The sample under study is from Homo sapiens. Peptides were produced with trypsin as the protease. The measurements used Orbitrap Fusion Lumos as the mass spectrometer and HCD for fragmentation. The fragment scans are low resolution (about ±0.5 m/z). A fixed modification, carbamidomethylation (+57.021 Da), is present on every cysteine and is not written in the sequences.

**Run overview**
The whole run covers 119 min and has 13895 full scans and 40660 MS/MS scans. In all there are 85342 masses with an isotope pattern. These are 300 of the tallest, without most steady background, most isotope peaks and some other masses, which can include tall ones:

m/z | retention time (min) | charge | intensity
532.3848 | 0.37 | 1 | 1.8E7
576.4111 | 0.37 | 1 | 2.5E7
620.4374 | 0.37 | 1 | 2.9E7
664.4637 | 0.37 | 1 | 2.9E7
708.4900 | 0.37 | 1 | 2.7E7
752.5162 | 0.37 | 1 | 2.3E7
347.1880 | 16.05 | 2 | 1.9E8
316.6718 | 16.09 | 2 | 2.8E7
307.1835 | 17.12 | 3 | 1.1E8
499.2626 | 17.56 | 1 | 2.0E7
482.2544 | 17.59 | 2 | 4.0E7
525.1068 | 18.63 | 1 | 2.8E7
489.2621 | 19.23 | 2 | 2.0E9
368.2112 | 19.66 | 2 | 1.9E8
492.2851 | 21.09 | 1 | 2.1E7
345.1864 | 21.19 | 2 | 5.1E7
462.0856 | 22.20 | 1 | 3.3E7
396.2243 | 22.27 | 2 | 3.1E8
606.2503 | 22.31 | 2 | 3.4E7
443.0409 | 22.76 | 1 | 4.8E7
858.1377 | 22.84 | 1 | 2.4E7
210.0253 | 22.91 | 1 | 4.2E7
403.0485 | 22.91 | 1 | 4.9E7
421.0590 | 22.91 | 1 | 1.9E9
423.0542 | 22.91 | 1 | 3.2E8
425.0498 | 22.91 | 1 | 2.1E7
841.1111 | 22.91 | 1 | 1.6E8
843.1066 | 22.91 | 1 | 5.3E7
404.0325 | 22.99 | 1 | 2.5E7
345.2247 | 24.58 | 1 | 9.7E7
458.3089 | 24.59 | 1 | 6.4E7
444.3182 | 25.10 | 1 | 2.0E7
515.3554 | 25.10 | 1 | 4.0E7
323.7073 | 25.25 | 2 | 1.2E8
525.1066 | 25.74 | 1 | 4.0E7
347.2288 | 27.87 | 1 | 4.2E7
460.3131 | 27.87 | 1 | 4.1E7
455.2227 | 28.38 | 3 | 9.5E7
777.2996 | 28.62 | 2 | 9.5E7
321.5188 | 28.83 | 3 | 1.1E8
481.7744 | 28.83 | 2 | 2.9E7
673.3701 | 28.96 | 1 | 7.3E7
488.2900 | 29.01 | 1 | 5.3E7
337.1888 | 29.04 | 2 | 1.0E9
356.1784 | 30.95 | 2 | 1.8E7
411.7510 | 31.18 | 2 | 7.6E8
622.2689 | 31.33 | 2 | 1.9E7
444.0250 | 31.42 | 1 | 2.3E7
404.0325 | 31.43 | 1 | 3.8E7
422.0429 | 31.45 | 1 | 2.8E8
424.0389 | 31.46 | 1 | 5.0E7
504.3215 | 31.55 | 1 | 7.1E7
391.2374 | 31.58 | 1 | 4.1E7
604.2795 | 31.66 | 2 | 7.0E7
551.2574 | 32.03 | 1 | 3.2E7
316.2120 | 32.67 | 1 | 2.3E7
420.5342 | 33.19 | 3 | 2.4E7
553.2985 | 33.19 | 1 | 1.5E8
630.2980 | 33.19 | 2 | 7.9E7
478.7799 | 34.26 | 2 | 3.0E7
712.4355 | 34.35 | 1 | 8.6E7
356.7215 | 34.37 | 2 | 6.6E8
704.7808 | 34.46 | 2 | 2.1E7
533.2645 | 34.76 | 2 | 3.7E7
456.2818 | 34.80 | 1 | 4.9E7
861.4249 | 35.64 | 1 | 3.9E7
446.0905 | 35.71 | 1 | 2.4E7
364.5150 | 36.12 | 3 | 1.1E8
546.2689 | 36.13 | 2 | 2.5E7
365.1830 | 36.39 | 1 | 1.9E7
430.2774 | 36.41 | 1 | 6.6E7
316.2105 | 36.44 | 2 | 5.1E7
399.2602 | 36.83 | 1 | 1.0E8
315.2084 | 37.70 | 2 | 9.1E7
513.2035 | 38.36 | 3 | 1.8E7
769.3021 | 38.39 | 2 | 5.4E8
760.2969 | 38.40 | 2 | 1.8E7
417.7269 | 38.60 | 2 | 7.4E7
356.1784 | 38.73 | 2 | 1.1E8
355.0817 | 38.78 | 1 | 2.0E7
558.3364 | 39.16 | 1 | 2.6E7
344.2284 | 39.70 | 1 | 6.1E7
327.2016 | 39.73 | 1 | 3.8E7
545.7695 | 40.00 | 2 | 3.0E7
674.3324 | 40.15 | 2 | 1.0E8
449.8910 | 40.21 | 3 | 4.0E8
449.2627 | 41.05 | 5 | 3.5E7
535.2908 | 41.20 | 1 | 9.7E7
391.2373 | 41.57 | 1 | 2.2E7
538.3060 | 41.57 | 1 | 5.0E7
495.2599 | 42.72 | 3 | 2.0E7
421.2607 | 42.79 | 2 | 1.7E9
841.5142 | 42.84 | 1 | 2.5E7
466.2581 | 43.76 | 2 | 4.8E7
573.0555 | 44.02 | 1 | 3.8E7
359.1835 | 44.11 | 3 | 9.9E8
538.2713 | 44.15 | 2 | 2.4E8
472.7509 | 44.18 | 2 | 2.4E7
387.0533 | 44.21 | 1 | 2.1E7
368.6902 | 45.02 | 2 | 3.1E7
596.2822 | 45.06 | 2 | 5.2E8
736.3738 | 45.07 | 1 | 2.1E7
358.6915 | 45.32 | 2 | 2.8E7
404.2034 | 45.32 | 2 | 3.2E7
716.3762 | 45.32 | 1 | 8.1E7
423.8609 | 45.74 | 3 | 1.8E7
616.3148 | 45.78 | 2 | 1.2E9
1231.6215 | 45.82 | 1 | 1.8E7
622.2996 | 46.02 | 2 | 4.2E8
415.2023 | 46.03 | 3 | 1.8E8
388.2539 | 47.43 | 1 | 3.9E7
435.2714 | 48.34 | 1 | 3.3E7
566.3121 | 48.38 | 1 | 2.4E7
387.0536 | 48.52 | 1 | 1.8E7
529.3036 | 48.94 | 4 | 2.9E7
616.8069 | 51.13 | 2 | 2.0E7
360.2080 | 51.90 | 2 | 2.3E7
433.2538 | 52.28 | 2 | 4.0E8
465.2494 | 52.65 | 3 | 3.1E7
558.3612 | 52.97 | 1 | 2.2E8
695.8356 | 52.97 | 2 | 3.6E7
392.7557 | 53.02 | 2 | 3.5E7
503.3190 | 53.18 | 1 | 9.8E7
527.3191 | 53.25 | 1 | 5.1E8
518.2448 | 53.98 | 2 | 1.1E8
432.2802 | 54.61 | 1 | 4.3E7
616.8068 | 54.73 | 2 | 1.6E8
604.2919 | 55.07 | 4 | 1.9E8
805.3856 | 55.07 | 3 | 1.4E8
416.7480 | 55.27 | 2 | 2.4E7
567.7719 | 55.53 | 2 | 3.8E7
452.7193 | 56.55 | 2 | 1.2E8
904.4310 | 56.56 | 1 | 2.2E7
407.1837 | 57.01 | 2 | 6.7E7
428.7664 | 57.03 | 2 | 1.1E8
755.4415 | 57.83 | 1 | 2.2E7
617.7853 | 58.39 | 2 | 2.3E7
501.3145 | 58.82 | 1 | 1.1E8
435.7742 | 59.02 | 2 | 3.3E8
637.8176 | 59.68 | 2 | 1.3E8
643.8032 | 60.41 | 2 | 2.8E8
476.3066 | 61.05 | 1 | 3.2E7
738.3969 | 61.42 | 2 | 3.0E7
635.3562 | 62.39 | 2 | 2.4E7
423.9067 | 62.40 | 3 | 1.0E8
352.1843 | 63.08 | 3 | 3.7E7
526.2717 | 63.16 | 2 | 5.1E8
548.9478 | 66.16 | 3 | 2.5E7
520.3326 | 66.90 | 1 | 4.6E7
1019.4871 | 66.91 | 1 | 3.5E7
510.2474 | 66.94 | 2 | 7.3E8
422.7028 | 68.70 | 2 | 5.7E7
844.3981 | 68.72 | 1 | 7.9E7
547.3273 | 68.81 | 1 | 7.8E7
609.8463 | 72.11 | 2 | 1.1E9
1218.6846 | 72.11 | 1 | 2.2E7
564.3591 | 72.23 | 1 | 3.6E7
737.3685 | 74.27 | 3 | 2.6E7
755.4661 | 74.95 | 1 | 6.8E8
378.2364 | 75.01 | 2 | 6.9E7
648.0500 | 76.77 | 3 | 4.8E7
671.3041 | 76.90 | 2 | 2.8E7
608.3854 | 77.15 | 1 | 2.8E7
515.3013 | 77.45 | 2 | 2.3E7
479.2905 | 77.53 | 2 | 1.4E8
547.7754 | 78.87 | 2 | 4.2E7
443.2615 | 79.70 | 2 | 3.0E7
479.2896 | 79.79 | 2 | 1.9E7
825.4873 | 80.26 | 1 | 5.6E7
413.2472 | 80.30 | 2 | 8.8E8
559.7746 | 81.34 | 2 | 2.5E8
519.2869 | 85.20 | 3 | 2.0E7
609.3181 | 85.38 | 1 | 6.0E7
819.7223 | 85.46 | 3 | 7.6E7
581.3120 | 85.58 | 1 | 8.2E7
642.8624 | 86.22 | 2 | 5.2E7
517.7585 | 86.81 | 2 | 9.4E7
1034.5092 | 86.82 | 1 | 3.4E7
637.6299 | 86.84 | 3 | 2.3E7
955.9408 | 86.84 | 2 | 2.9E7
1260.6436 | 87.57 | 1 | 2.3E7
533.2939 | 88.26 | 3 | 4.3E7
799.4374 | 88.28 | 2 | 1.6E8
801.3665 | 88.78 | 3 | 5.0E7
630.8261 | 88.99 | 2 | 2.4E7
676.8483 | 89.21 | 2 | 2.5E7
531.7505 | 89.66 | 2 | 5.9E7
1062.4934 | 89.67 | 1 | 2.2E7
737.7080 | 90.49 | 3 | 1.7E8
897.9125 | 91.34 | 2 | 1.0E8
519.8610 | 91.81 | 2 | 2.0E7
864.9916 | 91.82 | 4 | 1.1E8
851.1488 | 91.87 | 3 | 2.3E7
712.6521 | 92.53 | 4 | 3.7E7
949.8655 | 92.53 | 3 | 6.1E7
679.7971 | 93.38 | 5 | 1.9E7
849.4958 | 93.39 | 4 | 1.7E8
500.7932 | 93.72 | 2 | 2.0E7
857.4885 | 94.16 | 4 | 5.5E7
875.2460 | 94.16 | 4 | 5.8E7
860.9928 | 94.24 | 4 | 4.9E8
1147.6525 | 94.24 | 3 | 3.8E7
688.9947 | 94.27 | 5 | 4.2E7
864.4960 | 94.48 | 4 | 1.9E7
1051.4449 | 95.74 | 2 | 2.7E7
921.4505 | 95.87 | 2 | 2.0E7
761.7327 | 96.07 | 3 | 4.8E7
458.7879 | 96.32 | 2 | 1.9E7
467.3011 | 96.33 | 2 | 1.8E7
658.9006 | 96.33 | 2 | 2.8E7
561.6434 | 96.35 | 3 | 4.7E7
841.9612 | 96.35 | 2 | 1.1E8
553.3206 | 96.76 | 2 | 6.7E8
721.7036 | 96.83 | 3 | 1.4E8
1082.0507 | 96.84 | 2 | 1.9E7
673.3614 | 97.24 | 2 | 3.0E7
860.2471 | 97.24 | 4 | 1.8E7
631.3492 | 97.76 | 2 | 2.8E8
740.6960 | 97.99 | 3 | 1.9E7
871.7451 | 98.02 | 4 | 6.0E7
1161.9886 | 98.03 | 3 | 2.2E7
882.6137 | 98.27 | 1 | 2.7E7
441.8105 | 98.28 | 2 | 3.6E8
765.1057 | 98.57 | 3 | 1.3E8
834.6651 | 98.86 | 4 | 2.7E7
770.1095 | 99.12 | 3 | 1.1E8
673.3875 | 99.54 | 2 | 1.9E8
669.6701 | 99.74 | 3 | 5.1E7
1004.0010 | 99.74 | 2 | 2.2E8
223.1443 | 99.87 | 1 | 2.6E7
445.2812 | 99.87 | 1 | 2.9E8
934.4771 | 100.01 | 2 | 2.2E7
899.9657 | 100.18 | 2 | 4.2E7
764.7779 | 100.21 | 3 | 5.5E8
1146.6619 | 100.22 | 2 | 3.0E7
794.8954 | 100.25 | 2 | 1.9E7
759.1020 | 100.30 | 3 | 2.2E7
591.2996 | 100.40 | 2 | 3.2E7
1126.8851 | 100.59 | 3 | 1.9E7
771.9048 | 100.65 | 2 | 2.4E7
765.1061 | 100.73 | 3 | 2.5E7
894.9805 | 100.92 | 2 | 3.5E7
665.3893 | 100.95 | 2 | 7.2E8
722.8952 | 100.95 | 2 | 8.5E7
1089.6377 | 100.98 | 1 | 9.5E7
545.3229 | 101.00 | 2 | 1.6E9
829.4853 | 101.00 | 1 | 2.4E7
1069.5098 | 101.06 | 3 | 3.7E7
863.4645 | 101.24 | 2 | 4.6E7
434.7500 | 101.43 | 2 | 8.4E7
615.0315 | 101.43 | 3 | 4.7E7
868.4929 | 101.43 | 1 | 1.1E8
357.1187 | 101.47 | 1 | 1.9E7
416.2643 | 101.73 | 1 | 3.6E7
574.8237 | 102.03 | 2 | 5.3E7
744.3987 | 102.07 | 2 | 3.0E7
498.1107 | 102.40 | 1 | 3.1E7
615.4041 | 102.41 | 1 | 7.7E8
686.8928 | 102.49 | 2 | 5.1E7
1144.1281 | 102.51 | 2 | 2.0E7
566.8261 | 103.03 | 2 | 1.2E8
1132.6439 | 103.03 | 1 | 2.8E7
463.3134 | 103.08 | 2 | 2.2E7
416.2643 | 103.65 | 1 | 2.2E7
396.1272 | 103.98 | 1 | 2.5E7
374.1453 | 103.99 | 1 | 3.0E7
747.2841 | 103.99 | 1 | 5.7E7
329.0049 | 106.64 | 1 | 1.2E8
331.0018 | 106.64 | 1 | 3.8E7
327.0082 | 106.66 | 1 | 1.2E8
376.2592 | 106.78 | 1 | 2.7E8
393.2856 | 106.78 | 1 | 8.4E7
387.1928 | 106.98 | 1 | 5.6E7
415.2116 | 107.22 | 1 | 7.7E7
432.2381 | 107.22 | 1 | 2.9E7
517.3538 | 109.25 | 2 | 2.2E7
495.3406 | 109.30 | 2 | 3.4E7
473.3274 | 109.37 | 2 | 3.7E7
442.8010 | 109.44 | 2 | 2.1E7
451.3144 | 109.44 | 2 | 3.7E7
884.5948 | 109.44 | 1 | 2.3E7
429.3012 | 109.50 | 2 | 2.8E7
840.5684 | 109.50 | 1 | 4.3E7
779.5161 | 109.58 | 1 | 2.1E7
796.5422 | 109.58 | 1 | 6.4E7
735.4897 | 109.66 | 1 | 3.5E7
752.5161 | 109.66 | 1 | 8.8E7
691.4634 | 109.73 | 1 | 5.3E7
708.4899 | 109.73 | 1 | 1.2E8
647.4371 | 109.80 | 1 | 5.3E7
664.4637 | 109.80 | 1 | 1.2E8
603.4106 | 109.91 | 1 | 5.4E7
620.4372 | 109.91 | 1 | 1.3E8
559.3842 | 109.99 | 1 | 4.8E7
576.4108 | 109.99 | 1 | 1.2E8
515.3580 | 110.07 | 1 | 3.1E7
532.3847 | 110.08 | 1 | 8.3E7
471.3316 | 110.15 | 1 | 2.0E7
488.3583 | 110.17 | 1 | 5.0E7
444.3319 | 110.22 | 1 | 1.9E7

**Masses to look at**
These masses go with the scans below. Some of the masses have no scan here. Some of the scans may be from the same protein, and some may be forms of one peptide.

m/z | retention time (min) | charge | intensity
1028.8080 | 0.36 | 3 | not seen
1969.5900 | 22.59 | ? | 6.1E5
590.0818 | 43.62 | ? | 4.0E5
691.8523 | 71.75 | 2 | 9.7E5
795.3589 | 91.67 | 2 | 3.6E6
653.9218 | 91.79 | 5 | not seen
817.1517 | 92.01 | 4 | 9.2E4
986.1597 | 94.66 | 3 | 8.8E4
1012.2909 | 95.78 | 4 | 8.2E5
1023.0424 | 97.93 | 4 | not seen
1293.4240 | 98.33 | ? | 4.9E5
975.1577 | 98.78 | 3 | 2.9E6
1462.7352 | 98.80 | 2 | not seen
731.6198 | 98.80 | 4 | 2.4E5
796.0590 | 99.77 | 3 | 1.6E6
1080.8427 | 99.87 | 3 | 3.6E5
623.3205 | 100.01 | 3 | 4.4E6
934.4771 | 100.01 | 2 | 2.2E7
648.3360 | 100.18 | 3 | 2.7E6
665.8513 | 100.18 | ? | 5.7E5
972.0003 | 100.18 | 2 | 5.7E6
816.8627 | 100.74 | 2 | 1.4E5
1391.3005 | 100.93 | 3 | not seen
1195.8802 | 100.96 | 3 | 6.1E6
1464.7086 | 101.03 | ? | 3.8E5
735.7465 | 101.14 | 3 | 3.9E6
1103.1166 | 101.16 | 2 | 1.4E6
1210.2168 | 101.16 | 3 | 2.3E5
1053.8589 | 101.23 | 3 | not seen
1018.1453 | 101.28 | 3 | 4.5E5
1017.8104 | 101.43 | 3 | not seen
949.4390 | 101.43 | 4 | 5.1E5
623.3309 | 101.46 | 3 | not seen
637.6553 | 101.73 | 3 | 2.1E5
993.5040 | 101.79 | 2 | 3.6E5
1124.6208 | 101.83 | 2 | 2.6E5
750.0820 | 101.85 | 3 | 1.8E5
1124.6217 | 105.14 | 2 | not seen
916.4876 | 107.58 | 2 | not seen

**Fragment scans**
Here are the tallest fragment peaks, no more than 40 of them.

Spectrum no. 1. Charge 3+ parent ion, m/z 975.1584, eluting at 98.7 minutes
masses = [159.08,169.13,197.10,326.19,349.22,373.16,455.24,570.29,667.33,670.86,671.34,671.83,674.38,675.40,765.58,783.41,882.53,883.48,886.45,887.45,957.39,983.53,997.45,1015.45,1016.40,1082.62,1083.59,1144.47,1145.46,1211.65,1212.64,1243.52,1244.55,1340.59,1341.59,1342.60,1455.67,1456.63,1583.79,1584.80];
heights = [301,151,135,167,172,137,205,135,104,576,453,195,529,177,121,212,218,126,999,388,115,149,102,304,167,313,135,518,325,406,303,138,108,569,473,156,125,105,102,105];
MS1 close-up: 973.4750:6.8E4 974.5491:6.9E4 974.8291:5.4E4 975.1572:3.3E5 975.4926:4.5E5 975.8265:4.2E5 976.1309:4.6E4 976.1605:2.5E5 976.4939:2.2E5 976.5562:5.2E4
Best hit: VKVWGNVVTVEWADPVEEPDPEVMAK
Assignment confidence: very strong
Matched peaks:
886.45 y8
670.86 y12^2+
1340.59 y12
674.38 y6
1144.47 y10
1341.59 y12 M+1
1211.65 b11
887.45 y8 M+1
1145.46 y10 M+1
1082.62 b10
1015.45 y9
1212.64 b11 M+1
159.08 imm. W
882.53 b8
783.41 b7
675.40 y6 M+1
349.22 y3
1016.40 y9 M+1
983.53 b9
1243.52 y11
1083.59 b10 M+1
570.29 b5
883.48 b8 M+1
1455.67 y13
1244.55 y11 M+1
1456.63 y13 M+1
1584.80 b14 M+1
667.33 b6-NH3
1583.79 b14
997.45 y9-H2O

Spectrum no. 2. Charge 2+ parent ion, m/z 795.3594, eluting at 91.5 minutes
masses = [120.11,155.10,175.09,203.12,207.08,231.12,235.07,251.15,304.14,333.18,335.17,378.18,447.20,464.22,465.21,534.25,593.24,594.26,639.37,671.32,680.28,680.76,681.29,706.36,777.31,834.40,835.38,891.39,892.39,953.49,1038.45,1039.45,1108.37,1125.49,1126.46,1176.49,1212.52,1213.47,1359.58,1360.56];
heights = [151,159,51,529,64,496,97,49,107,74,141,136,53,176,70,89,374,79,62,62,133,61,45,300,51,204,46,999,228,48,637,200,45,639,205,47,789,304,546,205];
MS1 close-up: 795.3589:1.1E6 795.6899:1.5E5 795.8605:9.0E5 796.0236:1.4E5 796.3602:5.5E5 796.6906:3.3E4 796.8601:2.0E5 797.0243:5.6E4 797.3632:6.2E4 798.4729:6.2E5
Best hit: VMFSSFGQIEECR
Assignment confidence: very strong
Matched peaks:
891.39 y7
1212.52 y10
1125.49 y9
1038.45 y8
1359.58 y11
203.12 a2
231.12 b2
593.24 y4
1213.47 y10 M+1
706.36 y5
892.39 y7 M+1
1360.56 y11 M+1
834.40 y6
1039.45 y8 M+1
464.22 y3
120.11 imm. F
335.17 y2
378.18 b3
680.28 y11^2+
534.25 b5-H2O
594.26 y4 M+1
465.21 b4
175.09 y1
835.38 y6 M+1

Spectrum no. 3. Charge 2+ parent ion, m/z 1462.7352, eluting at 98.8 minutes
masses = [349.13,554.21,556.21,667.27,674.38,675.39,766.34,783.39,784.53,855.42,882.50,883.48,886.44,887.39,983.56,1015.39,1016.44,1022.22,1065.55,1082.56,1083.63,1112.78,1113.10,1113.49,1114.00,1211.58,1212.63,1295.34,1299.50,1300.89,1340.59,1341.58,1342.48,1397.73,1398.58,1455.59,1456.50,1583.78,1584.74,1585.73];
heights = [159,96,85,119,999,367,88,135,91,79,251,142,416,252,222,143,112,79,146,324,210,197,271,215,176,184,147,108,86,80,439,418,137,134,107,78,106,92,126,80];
Best hit: VKVWGNVVTVEWADPVEEPDPEVMAK picked at isotope +1
Assignment confidence: very strong
Matched peaks:
674.38 y6
1340.59 y12
1341.58 y12 M+1
886.44 y8
675.39 y6 M+1
1082.56 b10
887.39 y8 M+1
882.50 b8
983.56 b9
1083.63 b10 M+1
1211.58 b11
349.13 y3
1212.63 b11 M+1
1065.55 b10-NH3
1015.39 y9
883.48 b8 M+1
783.39 b7
1397.73 b12
667.27 b6-NH3
1016.44 y9 M+1
1398.58 b12 M+1
1583.78 b14
766.34 b7-NH3
1455.59 y13

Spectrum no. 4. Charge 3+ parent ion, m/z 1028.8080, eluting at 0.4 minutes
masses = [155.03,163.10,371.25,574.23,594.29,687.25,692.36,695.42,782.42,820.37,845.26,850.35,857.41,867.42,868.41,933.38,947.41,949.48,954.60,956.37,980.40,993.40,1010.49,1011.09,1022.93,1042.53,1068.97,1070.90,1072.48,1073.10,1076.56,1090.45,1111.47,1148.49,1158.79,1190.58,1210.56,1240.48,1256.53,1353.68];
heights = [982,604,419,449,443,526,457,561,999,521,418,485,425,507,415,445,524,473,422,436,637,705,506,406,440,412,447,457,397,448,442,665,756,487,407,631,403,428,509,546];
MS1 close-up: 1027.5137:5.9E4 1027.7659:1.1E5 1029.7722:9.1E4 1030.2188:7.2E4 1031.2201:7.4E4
Best hit: CFGFVSYDNPVSAQAAIQSM(ox)NGFQIGMK picked at isotope +1
Assignment confidence: very weak
Other possibilities: CFGFVSYDNPVSAQAAIQSMNGFQIGM(ox)K picked at isotope +1 (very weak)
These differ only in where the modification sits.
Matched peaks, taking the likeliest candidate:
1090.45 b9
820.37 y15^2+
1256.53 y11

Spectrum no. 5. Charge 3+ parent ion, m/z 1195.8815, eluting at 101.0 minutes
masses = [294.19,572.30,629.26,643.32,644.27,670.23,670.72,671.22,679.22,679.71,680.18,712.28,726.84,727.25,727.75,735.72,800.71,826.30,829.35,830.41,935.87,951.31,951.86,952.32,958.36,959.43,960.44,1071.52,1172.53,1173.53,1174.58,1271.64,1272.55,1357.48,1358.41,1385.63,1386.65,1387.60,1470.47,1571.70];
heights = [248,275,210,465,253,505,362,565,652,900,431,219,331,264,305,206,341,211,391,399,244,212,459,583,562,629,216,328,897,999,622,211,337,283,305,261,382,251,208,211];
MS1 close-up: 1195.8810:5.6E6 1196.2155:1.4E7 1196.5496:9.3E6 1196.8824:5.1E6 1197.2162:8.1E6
Best hit: HDSEQDNSDNNTIFVQGLGENVTIESVADYFK
Assignment confidence: very strong
Matched peaks:
679.71 b12^2+
1172.53 y10
958.36 y8
643.32 y5
951.86 b17^2+
829.35 y7
1071.52 y9
1357.48 b12
572.30 y4
1385.63 y12
644.27 y5 M+1
294.19 y2
935.87 y17^2+
712.28 b6
826.30 b7
1271.64 y11
1571.70 y14
1470.47 b13
735.72 b13^2+

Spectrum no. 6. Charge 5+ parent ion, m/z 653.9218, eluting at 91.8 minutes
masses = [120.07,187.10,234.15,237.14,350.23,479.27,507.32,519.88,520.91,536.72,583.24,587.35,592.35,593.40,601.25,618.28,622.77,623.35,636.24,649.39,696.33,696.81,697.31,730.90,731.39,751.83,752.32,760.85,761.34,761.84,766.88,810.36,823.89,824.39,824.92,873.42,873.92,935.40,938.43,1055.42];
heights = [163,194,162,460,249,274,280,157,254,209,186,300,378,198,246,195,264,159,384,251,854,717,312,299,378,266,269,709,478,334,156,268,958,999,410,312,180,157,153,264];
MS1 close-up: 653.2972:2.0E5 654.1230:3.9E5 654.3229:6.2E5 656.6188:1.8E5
Best hit: VHIEIGPDGRVTGEADVEFATHEEAVAAMSK
Assignment confidence: very strong
Matched peaks:
824.39 b16^2+
696.33 y13^2+
760.85 y14^2+
237.14 b2
592.35 b5
587.35 b11^2+ or y11^2+
730.90 b14^2+
507.32 y5
479.27 b4
810.36 y15^2+
622.77 y12^2+
1055.42 y10-NH3
649.39 b6
350.23 b3
536.72 y10^2+
593.40 b5 M+1
873.92 b17^2+
120.07 imm. F
234.15 y2
935.40 y9
766.88 b15^2+
938.43 b18^2+ or b27-H2O^3+

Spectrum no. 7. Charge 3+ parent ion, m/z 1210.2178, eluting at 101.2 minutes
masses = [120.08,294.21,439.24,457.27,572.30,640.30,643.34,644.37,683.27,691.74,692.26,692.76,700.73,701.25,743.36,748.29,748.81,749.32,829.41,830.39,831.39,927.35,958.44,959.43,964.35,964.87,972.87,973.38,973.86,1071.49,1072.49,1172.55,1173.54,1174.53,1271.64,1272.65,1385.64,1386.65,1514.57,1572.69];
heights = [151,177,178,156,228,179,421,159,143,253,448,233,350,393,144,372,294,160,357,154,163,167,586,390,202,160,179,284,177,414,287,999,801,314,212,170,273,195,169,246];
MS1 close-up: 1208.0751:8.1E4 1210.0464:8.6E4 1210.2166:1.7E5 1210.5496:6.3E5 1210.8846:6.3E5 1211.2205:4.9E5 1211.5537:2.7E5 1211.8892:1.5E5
Best hit: no confident match

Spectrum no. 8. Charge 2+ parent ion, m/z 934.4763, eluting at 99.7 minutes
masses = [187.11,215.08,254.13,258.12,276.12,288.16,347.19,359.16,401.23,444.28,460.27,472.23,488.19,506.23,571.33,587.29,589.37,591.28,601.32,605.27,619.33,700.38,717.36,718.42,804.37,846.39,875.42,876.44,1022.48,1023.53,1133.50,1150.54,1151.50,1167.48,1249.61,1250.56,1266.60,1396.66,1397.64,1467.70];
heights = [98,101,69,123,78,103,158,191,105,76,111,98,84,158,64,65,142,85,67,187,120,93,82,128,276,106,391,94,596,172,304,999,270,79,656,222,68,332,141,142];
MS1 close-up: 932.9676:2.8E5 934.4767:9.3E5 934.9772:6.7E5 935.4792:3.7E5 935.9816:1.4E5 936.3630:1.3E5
Best hit: ITGEAFVQFASQELAEK
Assignment confidence: very strong
Matched peaks:
1150.54 y10
1249.61 y11
1022.48 y9
875.42 y8
1396.66 y12
1133.50 b11-H2O or y10-NH3
804.37 y7
1250.56 y11 M+1
1023.53 y9 M+1
347.19 y3
589.37 y5
1467.70 y13
1397.64 y12 M+1
718.42 b7
258.12 y2-H2O
619.33 b6
460.27 y4
846.39 b8
401.23 b4
215.08 b2
187.11 a2
472.23 b5
876.44 y8 M+1
700.38 b7-H2O
591.28 a6
717.36 y6
276.12 y2
444.28 a5
254.13 b3-H2O
601.32 b6-H2O
571.33 y5-H2O

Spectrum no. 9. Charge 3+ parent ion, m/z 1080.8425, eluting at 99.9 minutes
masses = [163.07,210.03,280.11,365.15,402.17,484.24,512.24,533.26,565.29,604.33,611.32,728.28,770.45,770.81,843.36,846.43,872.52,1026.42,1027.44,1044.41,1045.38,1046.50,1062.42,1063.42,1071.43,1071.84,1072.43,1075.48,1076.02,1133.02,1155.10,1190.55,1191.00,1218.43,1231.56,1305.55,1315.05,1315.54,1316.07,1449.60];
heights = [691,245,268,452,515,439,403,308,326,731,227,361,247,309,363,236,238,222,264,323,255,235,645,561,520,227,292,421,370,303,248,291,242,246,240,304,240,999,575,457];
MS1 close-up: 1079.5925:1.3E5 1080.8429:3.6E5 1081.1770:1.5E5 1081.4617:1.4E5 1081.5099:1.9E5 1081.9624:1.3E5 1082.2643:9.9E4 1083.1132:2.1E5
Best hit: CFGFVSYDNPVSAQAAIQSM(ox)NGFQIGMKR picked at isotope +1
Assignment confidence: moderate
Matched peaks:
1315.54 y24^2+
604.33 y5
365.15 b3
1075.48 y20^2+
512.24 b4
843.36 b7-H2O
533.26 y14^3+
1133.02 y21^2+
1190.55 y22^2+
280.11 a2
1027.44 y19^2+ or y28^3+
611.32 b5

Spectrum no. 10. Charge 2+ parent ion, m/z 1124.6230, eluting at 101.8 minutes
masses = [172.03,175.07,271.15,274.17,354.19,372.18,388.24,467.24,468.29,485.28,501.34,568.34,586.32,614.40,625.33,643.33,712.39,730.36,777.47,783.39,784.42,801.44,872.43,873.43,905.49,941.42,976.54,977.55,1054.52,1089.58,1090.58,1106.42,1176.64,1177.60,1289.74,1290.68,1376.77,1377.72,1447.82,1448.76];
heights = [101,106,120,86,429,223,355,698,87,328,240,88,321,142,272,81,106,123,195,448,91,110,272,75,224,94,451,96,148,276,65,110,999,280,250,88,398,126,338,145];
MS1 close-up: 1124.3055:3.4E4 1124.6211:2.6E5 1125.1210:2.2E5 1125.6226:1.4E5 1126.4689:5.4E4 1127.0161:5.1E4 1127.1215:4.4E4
Best hit: (carb)-QVTITGSAASISLAQYLINVR
Assignment confidence: strong
Matched peaks:
1176.64 y10
467.24 b4-H2O
976.54 y8
783.39 b8-H2O
354.19 b3-H2O
1376.77 y12
388.24 y3
1447.82 y13
485.28 b4
586.32 b5
1177.60 y10 M+1
1089.58 y9
625.33 b6-H2O
872.43 b9
1289.74 y11
501.34 y4
905.49 y7
372.18 b3
777.47 y6
1054.52 b11-H2O
1448.76 y13 M+1
614.40 y5
1377.72 y12 M+1
730.36 b7
271.15 b2
801.44 b8
712.39 b7-H2O
175.07 y1
172.03 b1
977.55 y8 M+1
941.42 b10-H2O
568.34 b5-H2O
1290.68 y11 M+1
274.17 y2
643.33 b6
873.43 b9 M+1
1090.58 y9 M+1

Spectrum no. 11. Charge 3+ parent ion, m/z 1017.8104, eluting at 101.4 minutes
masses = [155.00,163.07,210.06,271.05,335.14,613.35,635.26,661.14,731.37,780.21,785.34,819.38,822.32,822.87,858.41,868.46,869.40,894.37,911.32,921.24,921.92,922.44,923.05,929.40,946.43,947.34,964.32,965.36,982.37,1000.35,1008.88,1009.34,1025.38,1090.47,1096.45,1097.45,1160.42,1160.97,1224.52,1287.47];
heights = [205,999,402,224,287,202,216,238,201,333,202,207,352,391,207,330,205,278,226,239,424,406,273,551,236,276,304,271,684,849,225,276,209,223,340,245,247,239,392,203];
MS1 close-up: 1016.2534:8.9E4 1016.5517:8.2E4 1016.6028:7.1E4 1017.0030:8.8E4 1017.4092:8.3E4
Best hit: CFGFVSYDNPVSAQAAIQAMNGFQIGMK
Assignment confidence: strong
Matched peaks:
1224.52 y11
822.32 b15^2+
1096.45 y10
780.21 y7
335.14 y3
894.37 y8
1097.45 y10 M+1
1090.47 b9
1025.38 y9

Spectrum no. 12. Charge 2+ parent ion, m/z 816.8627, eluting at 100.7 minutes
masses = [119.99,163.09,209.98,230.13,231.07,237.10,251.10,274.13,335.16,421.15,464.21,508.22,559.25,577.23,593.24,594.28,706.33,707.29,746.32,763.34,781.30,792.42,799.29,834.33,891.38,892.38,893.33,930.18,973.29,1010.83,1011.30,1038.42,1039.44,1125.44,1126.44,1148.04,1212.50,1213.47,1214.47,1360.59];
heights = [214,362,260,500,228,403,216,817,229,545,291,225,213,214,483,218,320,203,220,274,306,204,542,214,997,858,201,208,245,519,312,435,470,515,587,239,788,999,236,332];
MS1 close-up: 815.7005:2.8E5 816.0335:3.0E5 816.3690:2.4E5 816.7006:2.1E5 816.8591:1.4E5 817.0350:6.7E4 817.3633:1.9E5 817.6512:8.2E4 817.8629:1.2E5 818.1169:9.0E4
Relative to scan 2, the neutral mass is about 43.01 Da heavier. Shared peaks include scan 2's y3, y4, y5, y6, y7, y8, y9 and y10. Shifted by that mass: scan 2's b2 to 274.13, b3 to 421.15, b4 to 508.22.
Best hit: (carb)-VMFSSFGQIEECR
Assignment confidence: strong
Matched peaks:
891.38 y7
274.13 b2
1212.50 y10
421.15 b3
799.29 b7
1125.44 y9
593.24 y4
1038.42 y8
706.33 y5
781.30 b7-H2O
464.21 y3
335.16 y2
508.22 b4
746.32 y12^2+
594.28 y4 M+1
577.23 b5-H2O
119.99 imm. F
834.33 y6

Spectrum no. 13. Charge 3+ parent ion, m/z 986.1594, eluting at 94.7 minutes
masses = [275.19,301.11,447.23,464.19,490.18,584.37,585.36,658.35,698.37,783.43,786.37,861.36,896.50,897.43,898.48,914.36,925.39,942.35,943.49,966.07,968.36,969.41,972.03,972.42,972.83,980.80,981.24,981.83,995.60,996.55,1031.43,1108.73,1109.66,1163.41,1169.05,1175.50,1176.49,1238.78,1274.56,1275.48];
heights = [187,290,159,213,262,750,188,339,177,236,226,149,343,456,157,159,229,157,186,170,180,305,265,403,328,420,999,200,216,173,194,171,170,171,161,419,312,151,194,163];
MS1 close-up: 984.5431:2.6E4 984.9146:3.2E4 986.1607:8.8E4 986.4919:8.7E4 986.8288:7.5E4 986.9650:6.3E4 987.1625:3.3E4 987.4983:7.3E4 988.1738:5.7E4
Best hit: (carb)-AMDEMNGKEIEGEEIEIVLAKPPDKK
Assignment confidence: very weak
Matched peaks:
981.24 b17^2+
584.37 y5
972.42 b17-H2O^2+
896.50 y8
490.18 b4
783.43 y7
995.60 y9
1274.56 b11-NH3
1031.43 b18^2+ or b9-H2O
585.36 y5 M+1
275.19 y2
996.55 y9 M+1
1108.73 y10
1275.48 b11-NH3 M+1
1169.05 y21^2+

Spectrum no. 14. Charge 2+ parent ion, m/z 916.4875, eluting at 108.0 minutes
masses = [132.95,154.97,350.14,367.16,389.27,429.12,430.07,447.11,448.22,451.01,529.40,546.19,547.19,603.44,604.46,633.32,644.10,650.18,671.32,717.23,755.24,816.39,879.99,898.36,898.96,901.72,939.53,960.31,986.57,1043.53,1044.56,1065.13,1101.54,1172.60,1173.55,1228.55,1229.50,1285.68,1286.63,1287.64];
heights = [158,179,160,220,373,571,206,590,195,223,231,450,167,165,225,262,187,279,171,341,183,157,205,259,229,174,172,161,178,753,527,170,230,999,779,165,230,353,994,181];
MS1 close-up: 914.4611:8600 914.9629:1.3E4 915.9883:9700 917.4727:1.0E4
Best hit: (carb)-MDTGVIEGGLNVTLTIR
Assignment confidence: weak
Matched peaks:
1172.60 y11
1173.55 y11 M+1
1043.53 y10
1044.56 y10 M+1
389.27 y3
1285.68 y12
1229.50 b12
986.57 y9
547.19 b5
603.44 y5
816.39 y7

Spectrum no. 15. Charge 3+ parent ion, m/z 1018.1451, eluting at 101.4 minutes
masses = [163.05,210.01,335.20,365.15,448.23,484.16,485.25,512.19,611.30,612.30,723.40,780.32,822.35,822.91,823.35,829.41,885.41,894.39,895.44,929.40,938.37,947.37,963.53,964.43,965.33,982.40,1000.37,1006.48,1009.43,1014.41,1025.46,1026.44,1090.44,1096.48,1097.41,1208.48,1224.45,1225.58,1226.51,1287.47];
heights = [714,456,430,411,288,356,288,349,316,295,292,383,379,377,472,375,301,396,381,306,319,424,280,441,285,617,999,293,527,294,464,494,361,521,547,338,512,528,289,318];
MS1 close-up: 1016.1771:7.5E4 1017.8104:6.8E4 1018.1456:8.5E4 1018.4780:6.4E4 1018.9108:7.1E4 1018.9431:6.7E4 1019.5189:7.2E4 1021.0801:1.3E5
Best hit: CFGFVSYDNPVSAQAAIQAMNGFQIGMK picked at isotope +1
Assignment confidence: weak
Other possibilities: CFGFVSYDNPVSAQAAIQAMN(deam)GFQIGMK (weak)
The 1 Da shift has two readings: isotope or deamidation.
Matched peaks, taking the likeliest candidate:
1096.48 y10
1224.45 y11
1025.46 y9
335.20 y3
365.15 b3
894.39 y8
780.32 y7
822.35 b15^2+
1090.44 b9
512.19 b4
611.30 b5
1014.41 b19^2+
723.40 y6
448.23 y4

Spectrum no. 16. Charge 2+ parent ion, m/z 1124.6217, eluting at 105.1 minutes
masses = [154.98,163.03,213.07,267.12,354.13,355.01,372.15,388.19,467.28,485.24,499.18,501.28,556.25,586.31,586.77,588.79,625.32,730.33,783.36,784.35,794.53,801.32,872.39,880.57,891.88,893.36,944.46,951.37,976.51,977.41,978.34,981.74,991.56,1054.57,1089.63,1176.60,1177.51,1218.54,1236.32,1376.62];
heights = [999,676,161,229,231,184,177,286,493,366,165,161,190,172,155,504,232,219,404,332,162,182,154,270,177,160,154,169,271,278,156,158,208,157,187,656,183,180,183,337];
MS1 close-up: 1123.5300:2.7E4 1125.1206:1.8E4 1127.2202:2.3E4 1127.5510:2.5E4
The same precursor as scan 10, but 3 min later. Recurring here: that scan's b8, b9, y3, y4, y8, y9, y10 and y12.
Best hit: (carb)-QVTITGSAASISLAQYLINVR
Assignment confidence: strong
Matched peaks:
1176.60 y10
588.79 y10^2+
467.28 b4-H2O
783.36 b8-H2O
485.24 b4
1376.62 y12
388.19 y3
976.51 y8
625.32 b6-H2O
354.13 b3-H2O
730.33 b7
1089.63 y9
1177.51 y10 M+1
801.32 b8
372.15 b3
586.31 b5
794.53 y15-H2O^2+
501.28 y4
1054.57 b11-H2O
872.39 b9

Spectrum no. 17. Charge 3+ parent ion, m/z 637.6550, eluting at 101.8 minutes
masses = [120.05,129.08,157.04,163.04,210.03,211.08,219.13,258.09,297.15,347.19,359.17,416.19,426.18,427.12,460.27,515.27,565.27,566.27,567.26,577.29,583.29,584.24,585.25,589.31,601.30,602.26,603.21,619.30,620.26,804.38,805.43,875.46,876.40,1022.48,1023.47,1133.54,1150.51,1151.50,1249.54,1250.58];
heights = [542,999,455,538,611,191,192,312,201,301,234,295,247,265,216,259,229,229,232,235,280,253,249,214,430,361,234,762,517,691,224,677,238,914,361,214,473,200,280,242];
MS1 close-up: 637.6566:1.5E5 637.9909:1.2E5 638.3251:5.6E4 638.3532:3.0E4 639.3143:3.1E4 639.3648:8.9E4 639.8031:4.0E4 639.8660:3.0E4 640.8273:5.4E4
Against scan 8, this peptide measures about 43.01 Da heavier. Recurring here: scan 8's y3, y4, y5, y7, y8, y9, y10 and y11. Shifted by that mass: scan 8's b2 to 258.09, b5 to 515.27.
Best hit: (carb)-ITGEAFVQFASQELAEK
Assignment confidence: moderate
Matched peaks:
129.08 a1 or y1-H2O
1022.48 y9
804.38 y7
875.46 y8
120.05 imm. F
1150.51 y10
157.04 b1
1023.47 y9 M+1
258.09 b2
347.19 y3
416.19 a4
1249.54 y11
427.12 b4-NH3
515.27 b5
426.18 b4-H2O
1250.58 y11 M+1
876.40 y8 M+1
359.17 y6^2+
567.26 y10-NH3^2+ or y10-H2O^2+
805.43 y7 M+1
460.27 y4
589.31 y5
1133.54 y10-NH3
297.15 b3-H2O
1151.50 y10 M+1

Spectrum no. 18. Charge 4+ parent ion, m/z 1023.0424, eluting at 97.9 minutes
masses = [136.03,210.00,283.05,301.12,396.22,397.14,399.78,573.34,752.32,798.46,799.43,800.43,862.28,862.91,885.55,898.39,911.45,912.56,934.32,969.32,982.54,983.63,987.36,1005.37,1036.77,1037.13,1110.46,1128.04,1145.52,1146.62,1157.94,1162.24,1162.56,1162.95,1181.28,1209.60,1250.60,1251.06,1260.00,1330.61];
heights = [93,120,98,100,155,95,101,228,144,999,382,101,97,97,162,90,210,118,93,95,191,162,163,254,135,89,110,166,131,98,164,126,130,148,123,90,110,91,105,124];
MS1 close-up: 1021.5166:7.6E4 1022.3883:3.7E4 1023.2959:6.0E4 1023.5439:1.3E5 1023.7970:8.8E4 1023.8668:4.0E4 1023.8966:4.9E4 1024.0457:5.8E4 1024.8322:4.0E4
Best hit: (carb)-GVTIPYRPKPSSSPVIFAGGQAYTIQGQYAIPQPDLTK
Assignment confidence: very weak
Matched peaks:
798.46 y7
799.43 y7 M+1
573.34 y5
911.45 y8
982.54 y9
1128.04 b22^2+
396.22 b4-H2O
752.32 b22^3+
1036.77 b29^3+
1145.52 y10
1330.61 y12
912.56 y8 M+1
1250.60 b24-H2O^2+
1110.46 y21^2+
1260.00 b24^2+
399.78 y7^2+
301.12 b3
1146.62 y10 M+1
283.05 b3-H2O
862.28 b16^2+
136.03 imm. Y
1209.60 b23^2+

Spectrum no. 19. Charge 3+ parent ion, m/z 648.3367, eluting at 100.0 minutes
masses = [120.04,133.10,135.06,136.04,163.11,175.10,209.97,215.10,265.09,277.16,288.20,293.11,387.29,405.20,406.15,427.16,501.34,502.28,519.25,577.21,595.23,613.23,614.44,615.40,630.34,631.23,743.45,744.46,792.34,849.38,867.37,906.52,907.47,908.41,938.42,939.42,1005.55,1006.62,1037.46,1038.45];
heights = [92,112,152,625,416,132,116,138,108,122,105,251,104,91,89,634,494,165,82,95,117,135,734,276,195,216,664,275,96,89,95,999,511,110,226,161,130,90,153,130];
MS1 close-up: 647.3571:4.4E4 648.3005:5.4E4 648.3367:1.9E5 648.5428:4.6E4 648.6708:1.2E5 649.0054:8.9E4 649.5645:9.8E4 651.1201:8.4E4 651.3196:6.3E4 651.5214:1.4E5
Best hit: ELFEQYGAVYEINVLR
Assignment confidence: very strong
Matched peaks:
906.52 y7
614.44 y5
743.45 y6
136.04 imm. Y
501.34 y4
615.40 y5 M+1
744.46 y6 M+1
938.42 b8
630.34 b5-NH3
502.28 y4 M+1
939.42 b8 M+1
1037.46 b9
215.10 a2
175.10 y1
1005.55 y8
288.20 y2
387.29 y3
792.34 b6-H2O
867.37 b7
120.04 imm. F
1006.62 y8 M+1
849.38 b7-H2O
519.25 b4

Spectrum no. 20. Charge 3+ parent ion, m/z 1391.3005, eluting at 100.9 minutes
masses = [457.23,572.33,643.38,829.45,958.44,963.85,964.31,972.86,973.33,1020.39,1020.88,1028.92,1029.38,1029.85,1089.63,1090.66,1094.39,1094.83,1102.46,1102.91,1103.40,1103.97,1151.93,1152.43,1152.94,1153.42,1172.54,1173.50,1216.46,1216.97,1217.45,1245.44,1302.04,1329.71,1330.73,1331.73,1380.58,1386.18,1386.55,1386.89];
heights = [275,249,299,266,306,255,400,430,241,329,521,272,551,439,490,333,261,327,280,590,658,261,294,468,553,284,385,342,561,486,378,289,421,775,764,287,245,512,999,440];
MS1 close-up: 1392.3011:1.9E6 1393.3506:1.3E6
Best hit: not identified

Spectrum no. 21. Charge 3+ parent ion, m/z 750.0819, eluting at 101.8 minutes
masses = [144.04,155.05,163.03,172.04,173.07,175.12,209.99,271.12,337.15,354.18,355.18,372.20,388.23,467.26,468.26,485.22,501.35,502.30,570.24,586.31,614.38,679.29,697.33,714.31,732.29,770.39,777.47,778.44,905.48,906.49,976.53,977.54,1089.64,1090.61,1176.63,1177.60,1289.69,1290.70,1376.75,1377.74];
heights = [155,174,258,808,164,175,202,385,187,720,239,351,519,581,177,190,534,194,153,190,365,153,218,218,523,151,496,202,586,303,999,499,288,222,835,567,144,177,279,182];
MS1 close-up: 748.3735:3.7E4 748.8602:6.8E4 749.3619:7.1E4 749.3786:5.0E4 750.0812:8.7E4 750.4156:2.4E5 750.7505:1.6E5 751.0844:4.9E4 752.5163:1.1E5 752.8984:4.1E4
The same neutral mass as scan 16, at another charge, but 3 min earlier. The peaks in common include scan 16's b4, b5, y3, y4, y8, y9, y10 and y12.
Best hit: (carb)-QVTITGSAASISLAQYLINVR
Assignment confidence: strong
Matched peaks:
976.53 y8
1176.63 y10
172.04 b1
354.18 b3-H2O
905.48 y7
467.26 b4-H2O
1177.60 y10 M+1
501.35 y4
388.23 y3
977.54 y8 M+1
777.47 y6
271.12 b2
614.38 y5
372.20 b3
906.49 y7 M+1
1089.64 y9
1376.75 y12
1090.61 y9 M+1
778.44 y6 M+1
502.30 y4 M+1
586.31 b5
485.22 b4
1377.74 y12 M+1
175.12 y1
144.04 a1
1289.69 y11

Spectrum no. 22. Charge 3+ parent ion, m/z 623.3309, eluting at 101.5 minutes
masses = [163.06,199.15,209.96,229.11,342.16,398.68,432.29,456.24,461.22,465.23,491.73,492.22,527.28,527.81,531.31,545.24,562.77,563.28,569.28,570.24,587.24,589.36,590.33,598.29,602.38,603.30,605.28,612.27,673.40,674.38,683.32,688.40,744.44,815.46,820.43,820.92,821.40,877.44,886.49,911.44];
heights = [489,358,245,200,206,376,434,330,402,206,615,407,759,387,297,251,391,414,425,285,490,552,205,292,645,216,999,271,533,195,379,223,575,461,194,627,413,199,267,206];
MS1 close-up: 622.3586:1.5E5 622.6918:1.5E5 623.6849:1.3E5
Best hit: (carb)-HAAAAFALDAAAAAAVGLSR
Assignment confidence: very weak
Matched peaks:
527.28 b11^2+
602.38 y6
491.73 b10^2+
744.44 y8
673.40 y7
815.46 y9
432.29 y4
563.28 b12^2+
683.32 b7
398.68 b8^2+
456.24 b9^2+
531.31 y5
598.29 b13^2+
612.27 b6
886.49 y10
603.30 y6 M+1
465.23 b5
342.16 b7^2+
911.44 b9
674.38 y7 M+1

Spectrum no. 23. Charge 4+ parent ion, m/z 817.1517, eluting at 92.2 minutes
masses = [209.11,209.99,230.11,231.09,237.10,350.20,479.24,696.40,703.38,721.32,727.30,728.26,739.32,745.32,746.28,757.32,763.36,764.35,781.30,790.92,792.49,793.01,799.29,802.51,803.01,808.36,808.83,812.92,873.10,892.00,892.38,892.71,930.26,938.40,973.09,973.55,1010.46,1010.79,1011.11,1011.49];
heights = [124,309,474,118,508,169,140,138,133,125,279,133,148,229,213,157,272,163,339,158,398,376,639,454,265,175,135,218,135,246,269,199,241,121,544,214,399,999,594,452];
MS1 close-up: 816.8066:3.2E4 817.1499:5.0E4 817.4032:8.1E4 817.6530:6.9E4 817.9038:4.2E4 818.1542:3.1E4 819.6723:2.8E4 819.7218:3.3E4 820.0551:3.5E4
The same neutral mass as scan 6, in a different charge state and at about the same time. The peaks in common include that scan's b2, b3, b4 and y13^2+.
Best hit: VHIEIGPDGRVTGEADVEFATHEEAVAAMSK
Assignment confidence: strong
Matched peaks:
1010.79 y29^3+
973.09 y28^3+
237.10 b2
802.51 y23^3+
1011.49 b19^2+
892.38 y26^3+
812.92 precursor-H2O^4+
350.20 b3
479.24 b4
696.40 y13^2+
209.11 a2
938.40 b18^2+ or b27-H2O^3+

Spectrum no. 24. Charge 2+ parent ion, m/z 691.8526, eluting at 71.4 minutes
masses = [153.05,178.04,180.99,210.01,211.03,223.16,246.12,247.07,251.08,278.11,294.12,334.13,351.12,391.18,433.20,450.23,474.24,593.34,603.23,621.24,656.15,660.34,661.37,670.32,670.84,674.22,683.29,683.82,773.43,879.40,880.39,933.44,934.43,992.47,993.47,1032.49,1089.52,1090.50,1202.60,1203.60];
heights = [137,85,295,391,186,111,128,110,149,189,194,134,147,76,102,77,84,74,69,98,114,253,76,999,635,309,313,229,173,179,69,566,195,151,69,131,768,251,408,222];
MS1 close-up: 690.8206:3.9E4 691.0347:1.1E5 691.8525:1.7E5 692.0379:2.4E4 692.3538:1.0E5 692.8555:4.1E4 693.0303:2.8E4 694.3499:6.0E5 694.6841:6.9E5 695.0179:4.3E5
Best hit: (carb)-HIGVCISVANNR
Assignment confidence: weak
Other possibilities: (carb)-HLGVCISVANNR (weak)
These differ only by I and L, which have the same mass.
Matched peaks, taking the likeliest candidate:
1089.52 y10
933.44 y8
1202.60 y11
683.29 precursor-H2O^2+
180.99 b1
660.34 y6
1090.50 y10 M+1
683.82 precursor-NH3^2+
1203.60 y11 M+1
934.43 y8 M+1
294.12 b2
773.43 y7
351.12 b3
153.05 a1
334.13 b3-NH3
1032.49 y9
433.20 b4-NH3
474.24 y4
450.23 b4
661.37 y6 M+1

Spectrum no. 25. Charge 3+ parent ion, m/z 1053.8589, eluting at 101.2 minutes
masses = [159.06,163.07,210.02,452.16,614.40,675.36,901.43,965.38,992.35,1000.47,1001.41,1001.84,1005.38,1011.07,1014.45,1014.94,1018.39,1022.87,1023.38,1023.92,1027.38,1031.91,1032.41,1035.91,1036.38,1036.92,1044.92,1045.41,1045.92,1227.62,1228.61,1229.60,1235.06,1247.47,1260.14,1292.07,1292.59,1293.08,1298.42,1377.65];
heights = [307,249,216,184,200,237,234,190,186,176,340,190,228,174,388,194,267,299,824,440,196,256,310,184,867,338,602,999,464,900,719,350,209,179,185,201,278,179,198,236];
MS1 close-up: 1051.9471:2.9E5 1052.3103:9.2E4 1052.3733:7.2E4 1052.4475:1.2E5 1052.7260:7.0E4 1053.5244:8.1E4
Best hit: GYWGLDASAQTTSHELTIPNDLIGCIIGR picked at isotope +1
Assignment confidence: weak
Matched peaks:
1227.62 y11
1228.61 y11 M+1
1032.41 b10-NH3
159.06 imm. W
675.36 y6
901.43 y8
1005.38 y18^2+
1292.07 y24^2+
614.40 y11^2+
1014.94 b19^2+

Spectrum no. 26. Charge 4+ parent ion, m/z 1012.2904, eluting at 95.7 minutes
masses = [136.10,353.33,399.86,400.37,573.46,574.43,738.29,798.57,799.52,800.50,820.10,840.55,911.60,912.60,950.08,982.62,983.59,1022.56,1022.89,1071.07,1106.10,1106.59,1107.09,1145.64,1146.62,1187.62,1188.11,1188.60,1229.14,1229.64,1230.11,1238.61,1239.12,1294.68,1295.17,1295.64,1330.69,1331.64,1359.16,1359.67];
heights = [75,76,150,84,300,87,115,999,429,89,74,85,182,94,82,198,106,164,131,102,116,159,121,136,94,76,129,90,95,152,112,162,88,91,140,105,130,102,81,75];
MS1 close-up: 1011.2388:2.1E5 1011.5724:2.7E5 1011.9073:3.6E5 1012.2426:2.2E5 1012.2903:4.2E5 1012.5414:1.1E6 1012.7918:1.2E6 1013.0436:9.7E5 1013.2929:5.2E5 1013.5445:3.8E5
Best hit: GVTIPYRPKPSSSPVIFAGGQAYTIQGQYAIPQPDLTK
Assignment confidence: strong
Matched peaks:
798.57 y7
799.52 y7 M+1
573.46 y5
982.62 y9
911.60 y8
1022.56 b29^3+
1238.61 b24^2+
1106.59 b22^2+
399.86 y7^2+
1145.64 y10
1330.69 y12
983.59 y9 M+1
1071.07 b21^2+
1331.64 y12 M+1
912.60 y8 M+1
1146.62 y10 M+1
1294.68 b25^2+
574.43 y5 M+1
840.55 b16^2+
1359.16 b26^2+
353.33 b4-H2O
1187.62 b23^2+
136.10 imm. Y

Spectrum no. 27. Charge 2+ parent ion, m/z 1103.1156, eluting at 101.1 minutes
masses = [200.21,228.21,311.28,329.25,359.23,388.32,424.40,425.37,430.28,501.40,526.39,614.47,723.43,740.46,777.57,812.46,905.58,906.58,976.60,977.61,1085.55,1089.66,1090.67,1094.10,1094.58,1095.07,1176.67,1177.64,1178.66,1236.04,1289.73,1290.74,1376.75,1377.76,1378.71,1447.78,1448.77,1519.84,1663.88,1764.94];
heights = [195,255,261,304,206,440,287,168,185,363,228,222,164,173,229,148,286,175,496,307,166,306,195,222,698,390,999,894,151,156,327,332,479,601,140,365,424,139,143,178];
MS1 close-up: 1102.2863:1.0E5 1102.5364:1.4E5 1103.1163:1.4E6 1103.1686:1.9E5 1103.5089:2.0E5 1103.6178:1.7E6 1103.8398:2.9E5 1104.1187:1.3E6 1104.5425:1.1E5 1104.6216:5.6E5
Relative to scan 21, this peptide measures about 43.01 Da lighter. Recurring here: scan 21's y5, y6, y7, y8, y9, y10, y11 and y12. Moved by the same mass: scan 21's b2 to 228.21, b3 to 329.25.
Best hit: QVTITGSAASISLAQYLINVR
Assignment confidence: very strong
Matched peaks:
1176.67 y10
1177.64 y10 M+1
1094.58 precursor-H2O^2+
976.60 y8
1376.75 y12
388.32 y3
1095.07 precursor-NH3^2+
1447.78 y13
501.40 y4
1290.74 y11 M+1
1289.73 y11
977.61 y8 M+1
1089.66 y9
329.25 b3
424.40 b4-H2O
905.58 y7
311.28 b3-H2O
228.21 b2
777.57 y6
526.39 b5-NH3
614.47 y5
1090.67 y9 M+1
200.21 a2
906.58 y7 M+1
740.46 b8-H2O
812.46 b9-NH3

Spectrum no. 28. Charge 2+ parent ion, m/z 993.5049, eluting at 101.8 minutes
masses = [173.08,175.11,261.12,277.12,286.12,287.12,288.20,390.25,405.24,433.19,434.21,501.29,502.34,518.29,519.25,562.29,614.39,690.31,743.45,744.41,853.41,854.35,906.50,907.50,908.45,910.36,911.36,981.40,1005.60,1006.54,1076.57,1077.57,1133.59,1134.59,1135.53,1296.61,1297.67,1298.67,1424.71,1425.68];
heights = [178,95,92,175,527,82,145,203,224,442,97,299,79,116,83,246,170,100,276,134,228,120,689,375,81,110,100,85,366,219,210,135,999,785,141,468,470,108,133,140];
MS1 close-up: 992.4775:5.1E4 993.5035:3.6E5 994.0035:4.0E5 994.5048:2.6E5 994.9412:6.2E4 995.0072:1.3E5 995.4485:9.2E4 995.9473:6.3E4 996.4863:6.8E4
Relative to scan 19, this peptide measures about 43.01 Da heavier. Recurring here: scan 19's y1, y2, y4, y5, y6, y7 and y8. Shifted by that mass: scan 19's b4 to 562.29, b7 to 910.36, b8 to 981.40.
Best hit: (carb)-ELFEQYGAVYEINVLR
Assignment confidence: strong
Matched peaks:
1133.59 y10
1134.59 y10 M+1
906.50 y7
286.12 b2
1297.67 y11 M+1
1296.61 y11
433.19 b3
907.50 y7 M+1
1005.60 y8
501.29 y4
743.45 y6
562.29 b4
853.41 b6
405.24 a3
1006.54 y8 M+1
1076.57 y9
173.08 b1
614.39 y5
288.20 y2
1425.68 y12 M+1
1077.57 y9 M+1
744.41 y6 M+1
1424.71 y12
854.35 b6 M+1
910.36 b7
690.31 b5
434.21 b3 M+1
175.11 y1
981.40 b8
502.34 y4 M+1

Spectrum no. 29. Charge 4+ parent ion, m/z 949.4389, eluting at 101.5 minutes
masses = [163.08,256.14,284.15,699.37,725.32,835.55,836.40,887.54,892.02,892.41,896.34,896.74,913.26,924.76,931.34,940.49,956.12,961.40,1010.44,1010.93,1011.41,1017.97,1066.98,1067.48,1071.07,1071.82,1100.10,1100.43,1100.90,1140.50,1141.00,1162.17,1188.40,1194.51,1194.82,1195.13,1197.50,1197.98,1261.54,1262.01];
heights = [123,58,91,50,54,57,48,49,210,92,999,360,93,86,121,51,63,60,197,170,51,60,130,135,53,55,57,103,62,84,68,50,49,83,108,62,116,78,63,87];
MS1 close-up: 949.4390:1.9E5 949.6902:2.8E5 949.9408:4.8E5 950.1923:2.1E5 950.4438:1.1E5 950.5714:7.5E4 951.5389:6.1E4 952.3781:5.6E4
Best hit: (carb)-GLPWSCSVEDVQNFLSDCTIHDGAAGVHFIYTR
Assignment confidence: very weak
Matched peaks:
1010.44 y18^2+
1067.48 y19^2+
1197.50 y21^2+
1194.82 y31^3+
1100.43 y29^3+
913.26 y24^3+ or b8-NH3
1262.01 y22^2+
1140.50 y20^2+
956.12 y25^3+
1017.97 y27^3+
699.37 y5

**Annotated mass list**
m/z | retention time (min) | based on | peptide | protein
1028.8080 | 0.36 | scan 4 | CFGFVSYDNPVSAQAAIQSM(ox)NGFQIGMK picked at isotope +1 (only a guess) | CELF1, if the peptide is right
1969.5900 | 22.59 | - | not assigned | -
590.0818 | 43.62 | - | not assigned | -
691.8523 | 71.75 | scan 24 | (carb)-HIGVCISVANNR (I or L uncertain) | HNRNPR (or a close relative)
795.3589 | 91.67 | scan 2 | VMFSSFGQIEECR | CELF1
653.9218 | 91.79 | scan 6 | VHIEIGPDGRVTGEADVEFATHEEAVAAMSK | HNRNPF
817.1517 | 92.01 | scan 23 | VHIEIGPDGRVTGEADVEFATHEEAVAAMSK | HNRNPF
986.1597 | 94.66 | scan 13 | (carb)-AMDEMNGKEIEGEEIEIVLAKPPDKK (only a guess) | HNRNPR, if the peptide is right
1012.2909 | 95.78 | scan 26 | GVTIPYRPKPSSSPVIFAGGQAYTIQGQYAIPQPDLTK | a variant or close relative of PCBP2
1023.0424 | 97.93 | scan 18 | (carb)-GVTIPYRPKPSSSPVIFAGGQAYTIQGQYAIPQPDLTK (only a guess) | a variant or close relative of PCBP2, if the peptide is right
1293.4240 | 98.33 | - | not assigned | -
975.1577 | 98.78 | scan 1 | VKVWGNVVTVEWADPVEEPDPEVMAK | HNRNPR
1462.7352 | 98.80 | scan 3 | VKVWGNVVTVEWADPVEEPDPEVMAK picked at isotope +1 | HNRNPR
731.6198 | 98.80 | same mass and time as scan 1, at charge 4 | VKVWGNVVTVEWADPVEEPDPEVMAK | HNRNPR
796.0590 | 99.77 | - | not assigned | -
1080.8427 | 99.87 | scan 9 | CFGFVSYDNPVSAQAAIQSM(ox)NGFQIGMKR picked at isotope +1 (uncertain) | CELF1, if the peptide is right
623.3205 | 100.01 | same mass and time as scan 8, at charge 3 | ITGEAFVQFASQELAEK | HNRNPF
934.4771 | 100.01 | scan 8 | ITGEAFVQFASQELAEK | HNRNPF
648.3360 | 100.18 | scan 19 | ELFEQYGAVYEINVLR | CELF1
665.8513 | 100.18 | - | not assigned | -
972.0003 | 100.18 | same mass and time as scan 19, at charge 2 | ELFEQYGAVYEINVLR | CELF1
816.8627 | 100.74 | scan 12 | (carb)-VMFSSFGQIEECR | CELF1
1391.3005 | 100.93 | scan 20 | not assigned | -
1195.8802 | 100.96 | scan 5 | HDSEQDNSDNNTIFVQGLGENVTIESVADYFK | FUS
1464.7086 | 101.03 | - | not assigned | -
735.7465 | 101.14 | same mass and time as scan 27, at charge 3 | QVTITGSAASISLAQYLINVR | PCBP2
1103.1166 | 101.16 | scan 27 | QVTITGSAASISLAQYLINVR | PCBP2
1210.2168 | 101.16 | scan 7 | not assigned | -
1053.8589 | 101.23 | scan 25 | GYWGLDASAQTTSHELTIPNDLIGCIIGR picked at isotope +1 (only a guess) | PCBP2, if the peptide is right
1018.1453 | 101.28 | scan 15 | CFGFVSYDNPVSAQAAIQAMNGFQIGMK picked at isotope +1 (uncertain) | CELF2
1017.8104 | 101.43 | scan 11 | CFGFVSYDNPVSAQAAIQAMNGFQIGMK | CELF2
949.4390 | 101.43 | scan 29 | (carb)-GLPWSCSVEDVQNFLSDCTIHDGAAGVHFIYTR (only a guess) | HNRNPF, if the peptide is right
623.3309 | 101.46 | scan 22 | (carb)-HAAAAFALDAAAAAAVGLSR (only a guess) | RBM15B, if the peptide is right
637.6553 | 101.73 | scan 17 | (carb)-ITGEAFVQFASQELAEK (uncertain) | HNRNPF, if the peptide is right
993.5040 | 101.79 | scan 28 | (carb)-ELFEQYGAVYEINVLR | CELF1
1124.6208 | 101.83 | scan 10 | (carb)-QVTITGSAASISLAQYLINVR | PCBP2
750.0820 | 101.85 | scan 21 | (carb)-QVTITGSAASISLAQYLINVR | PCBP2
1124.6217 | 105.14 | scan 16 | (carb)-QVTITGSAASISLAQYLINVR | PCBP2
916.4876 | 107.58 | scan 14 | (carb)-MDTGVIEGGLNVTLTIR (only a guess) | PCBP2, if the peptide is right

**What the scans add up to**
- Scans 1, 3 and 24: 2 peptides of Heterogeneous nuclear ribonucleoprotein R (HNRNPR, O43390). These scans cover residues 236-247 and 314-339 of its 633 residues. 1 of the peptides could also come from a close relative. Scan 13 may belong here too.
- Scans 2, 12, 19 and 28: 2 peptides of CUGBP Elav-like family member 1 (CELF1, Q92879). These scans cover residues 34-49 and 126-138 of its 486 residues. Scans 4 and 9 may belong here too.
- Scans 6, 8 and 23: 2 peptides of Heterogeneous nuclear ribonucleoprotein F (HNRNPF, P52597). These scans cover residues 151-167 and 317-347 of its 415 residues. Scans 17 and 29 may belong here too.
- Scans 10, 16, 21, 26 and 27: 2 peptides of Poly(rC)-binding protein 2 (PCBP2, Q15366) or of its close relatives. Scans 14, 18 and 25 may belong here too.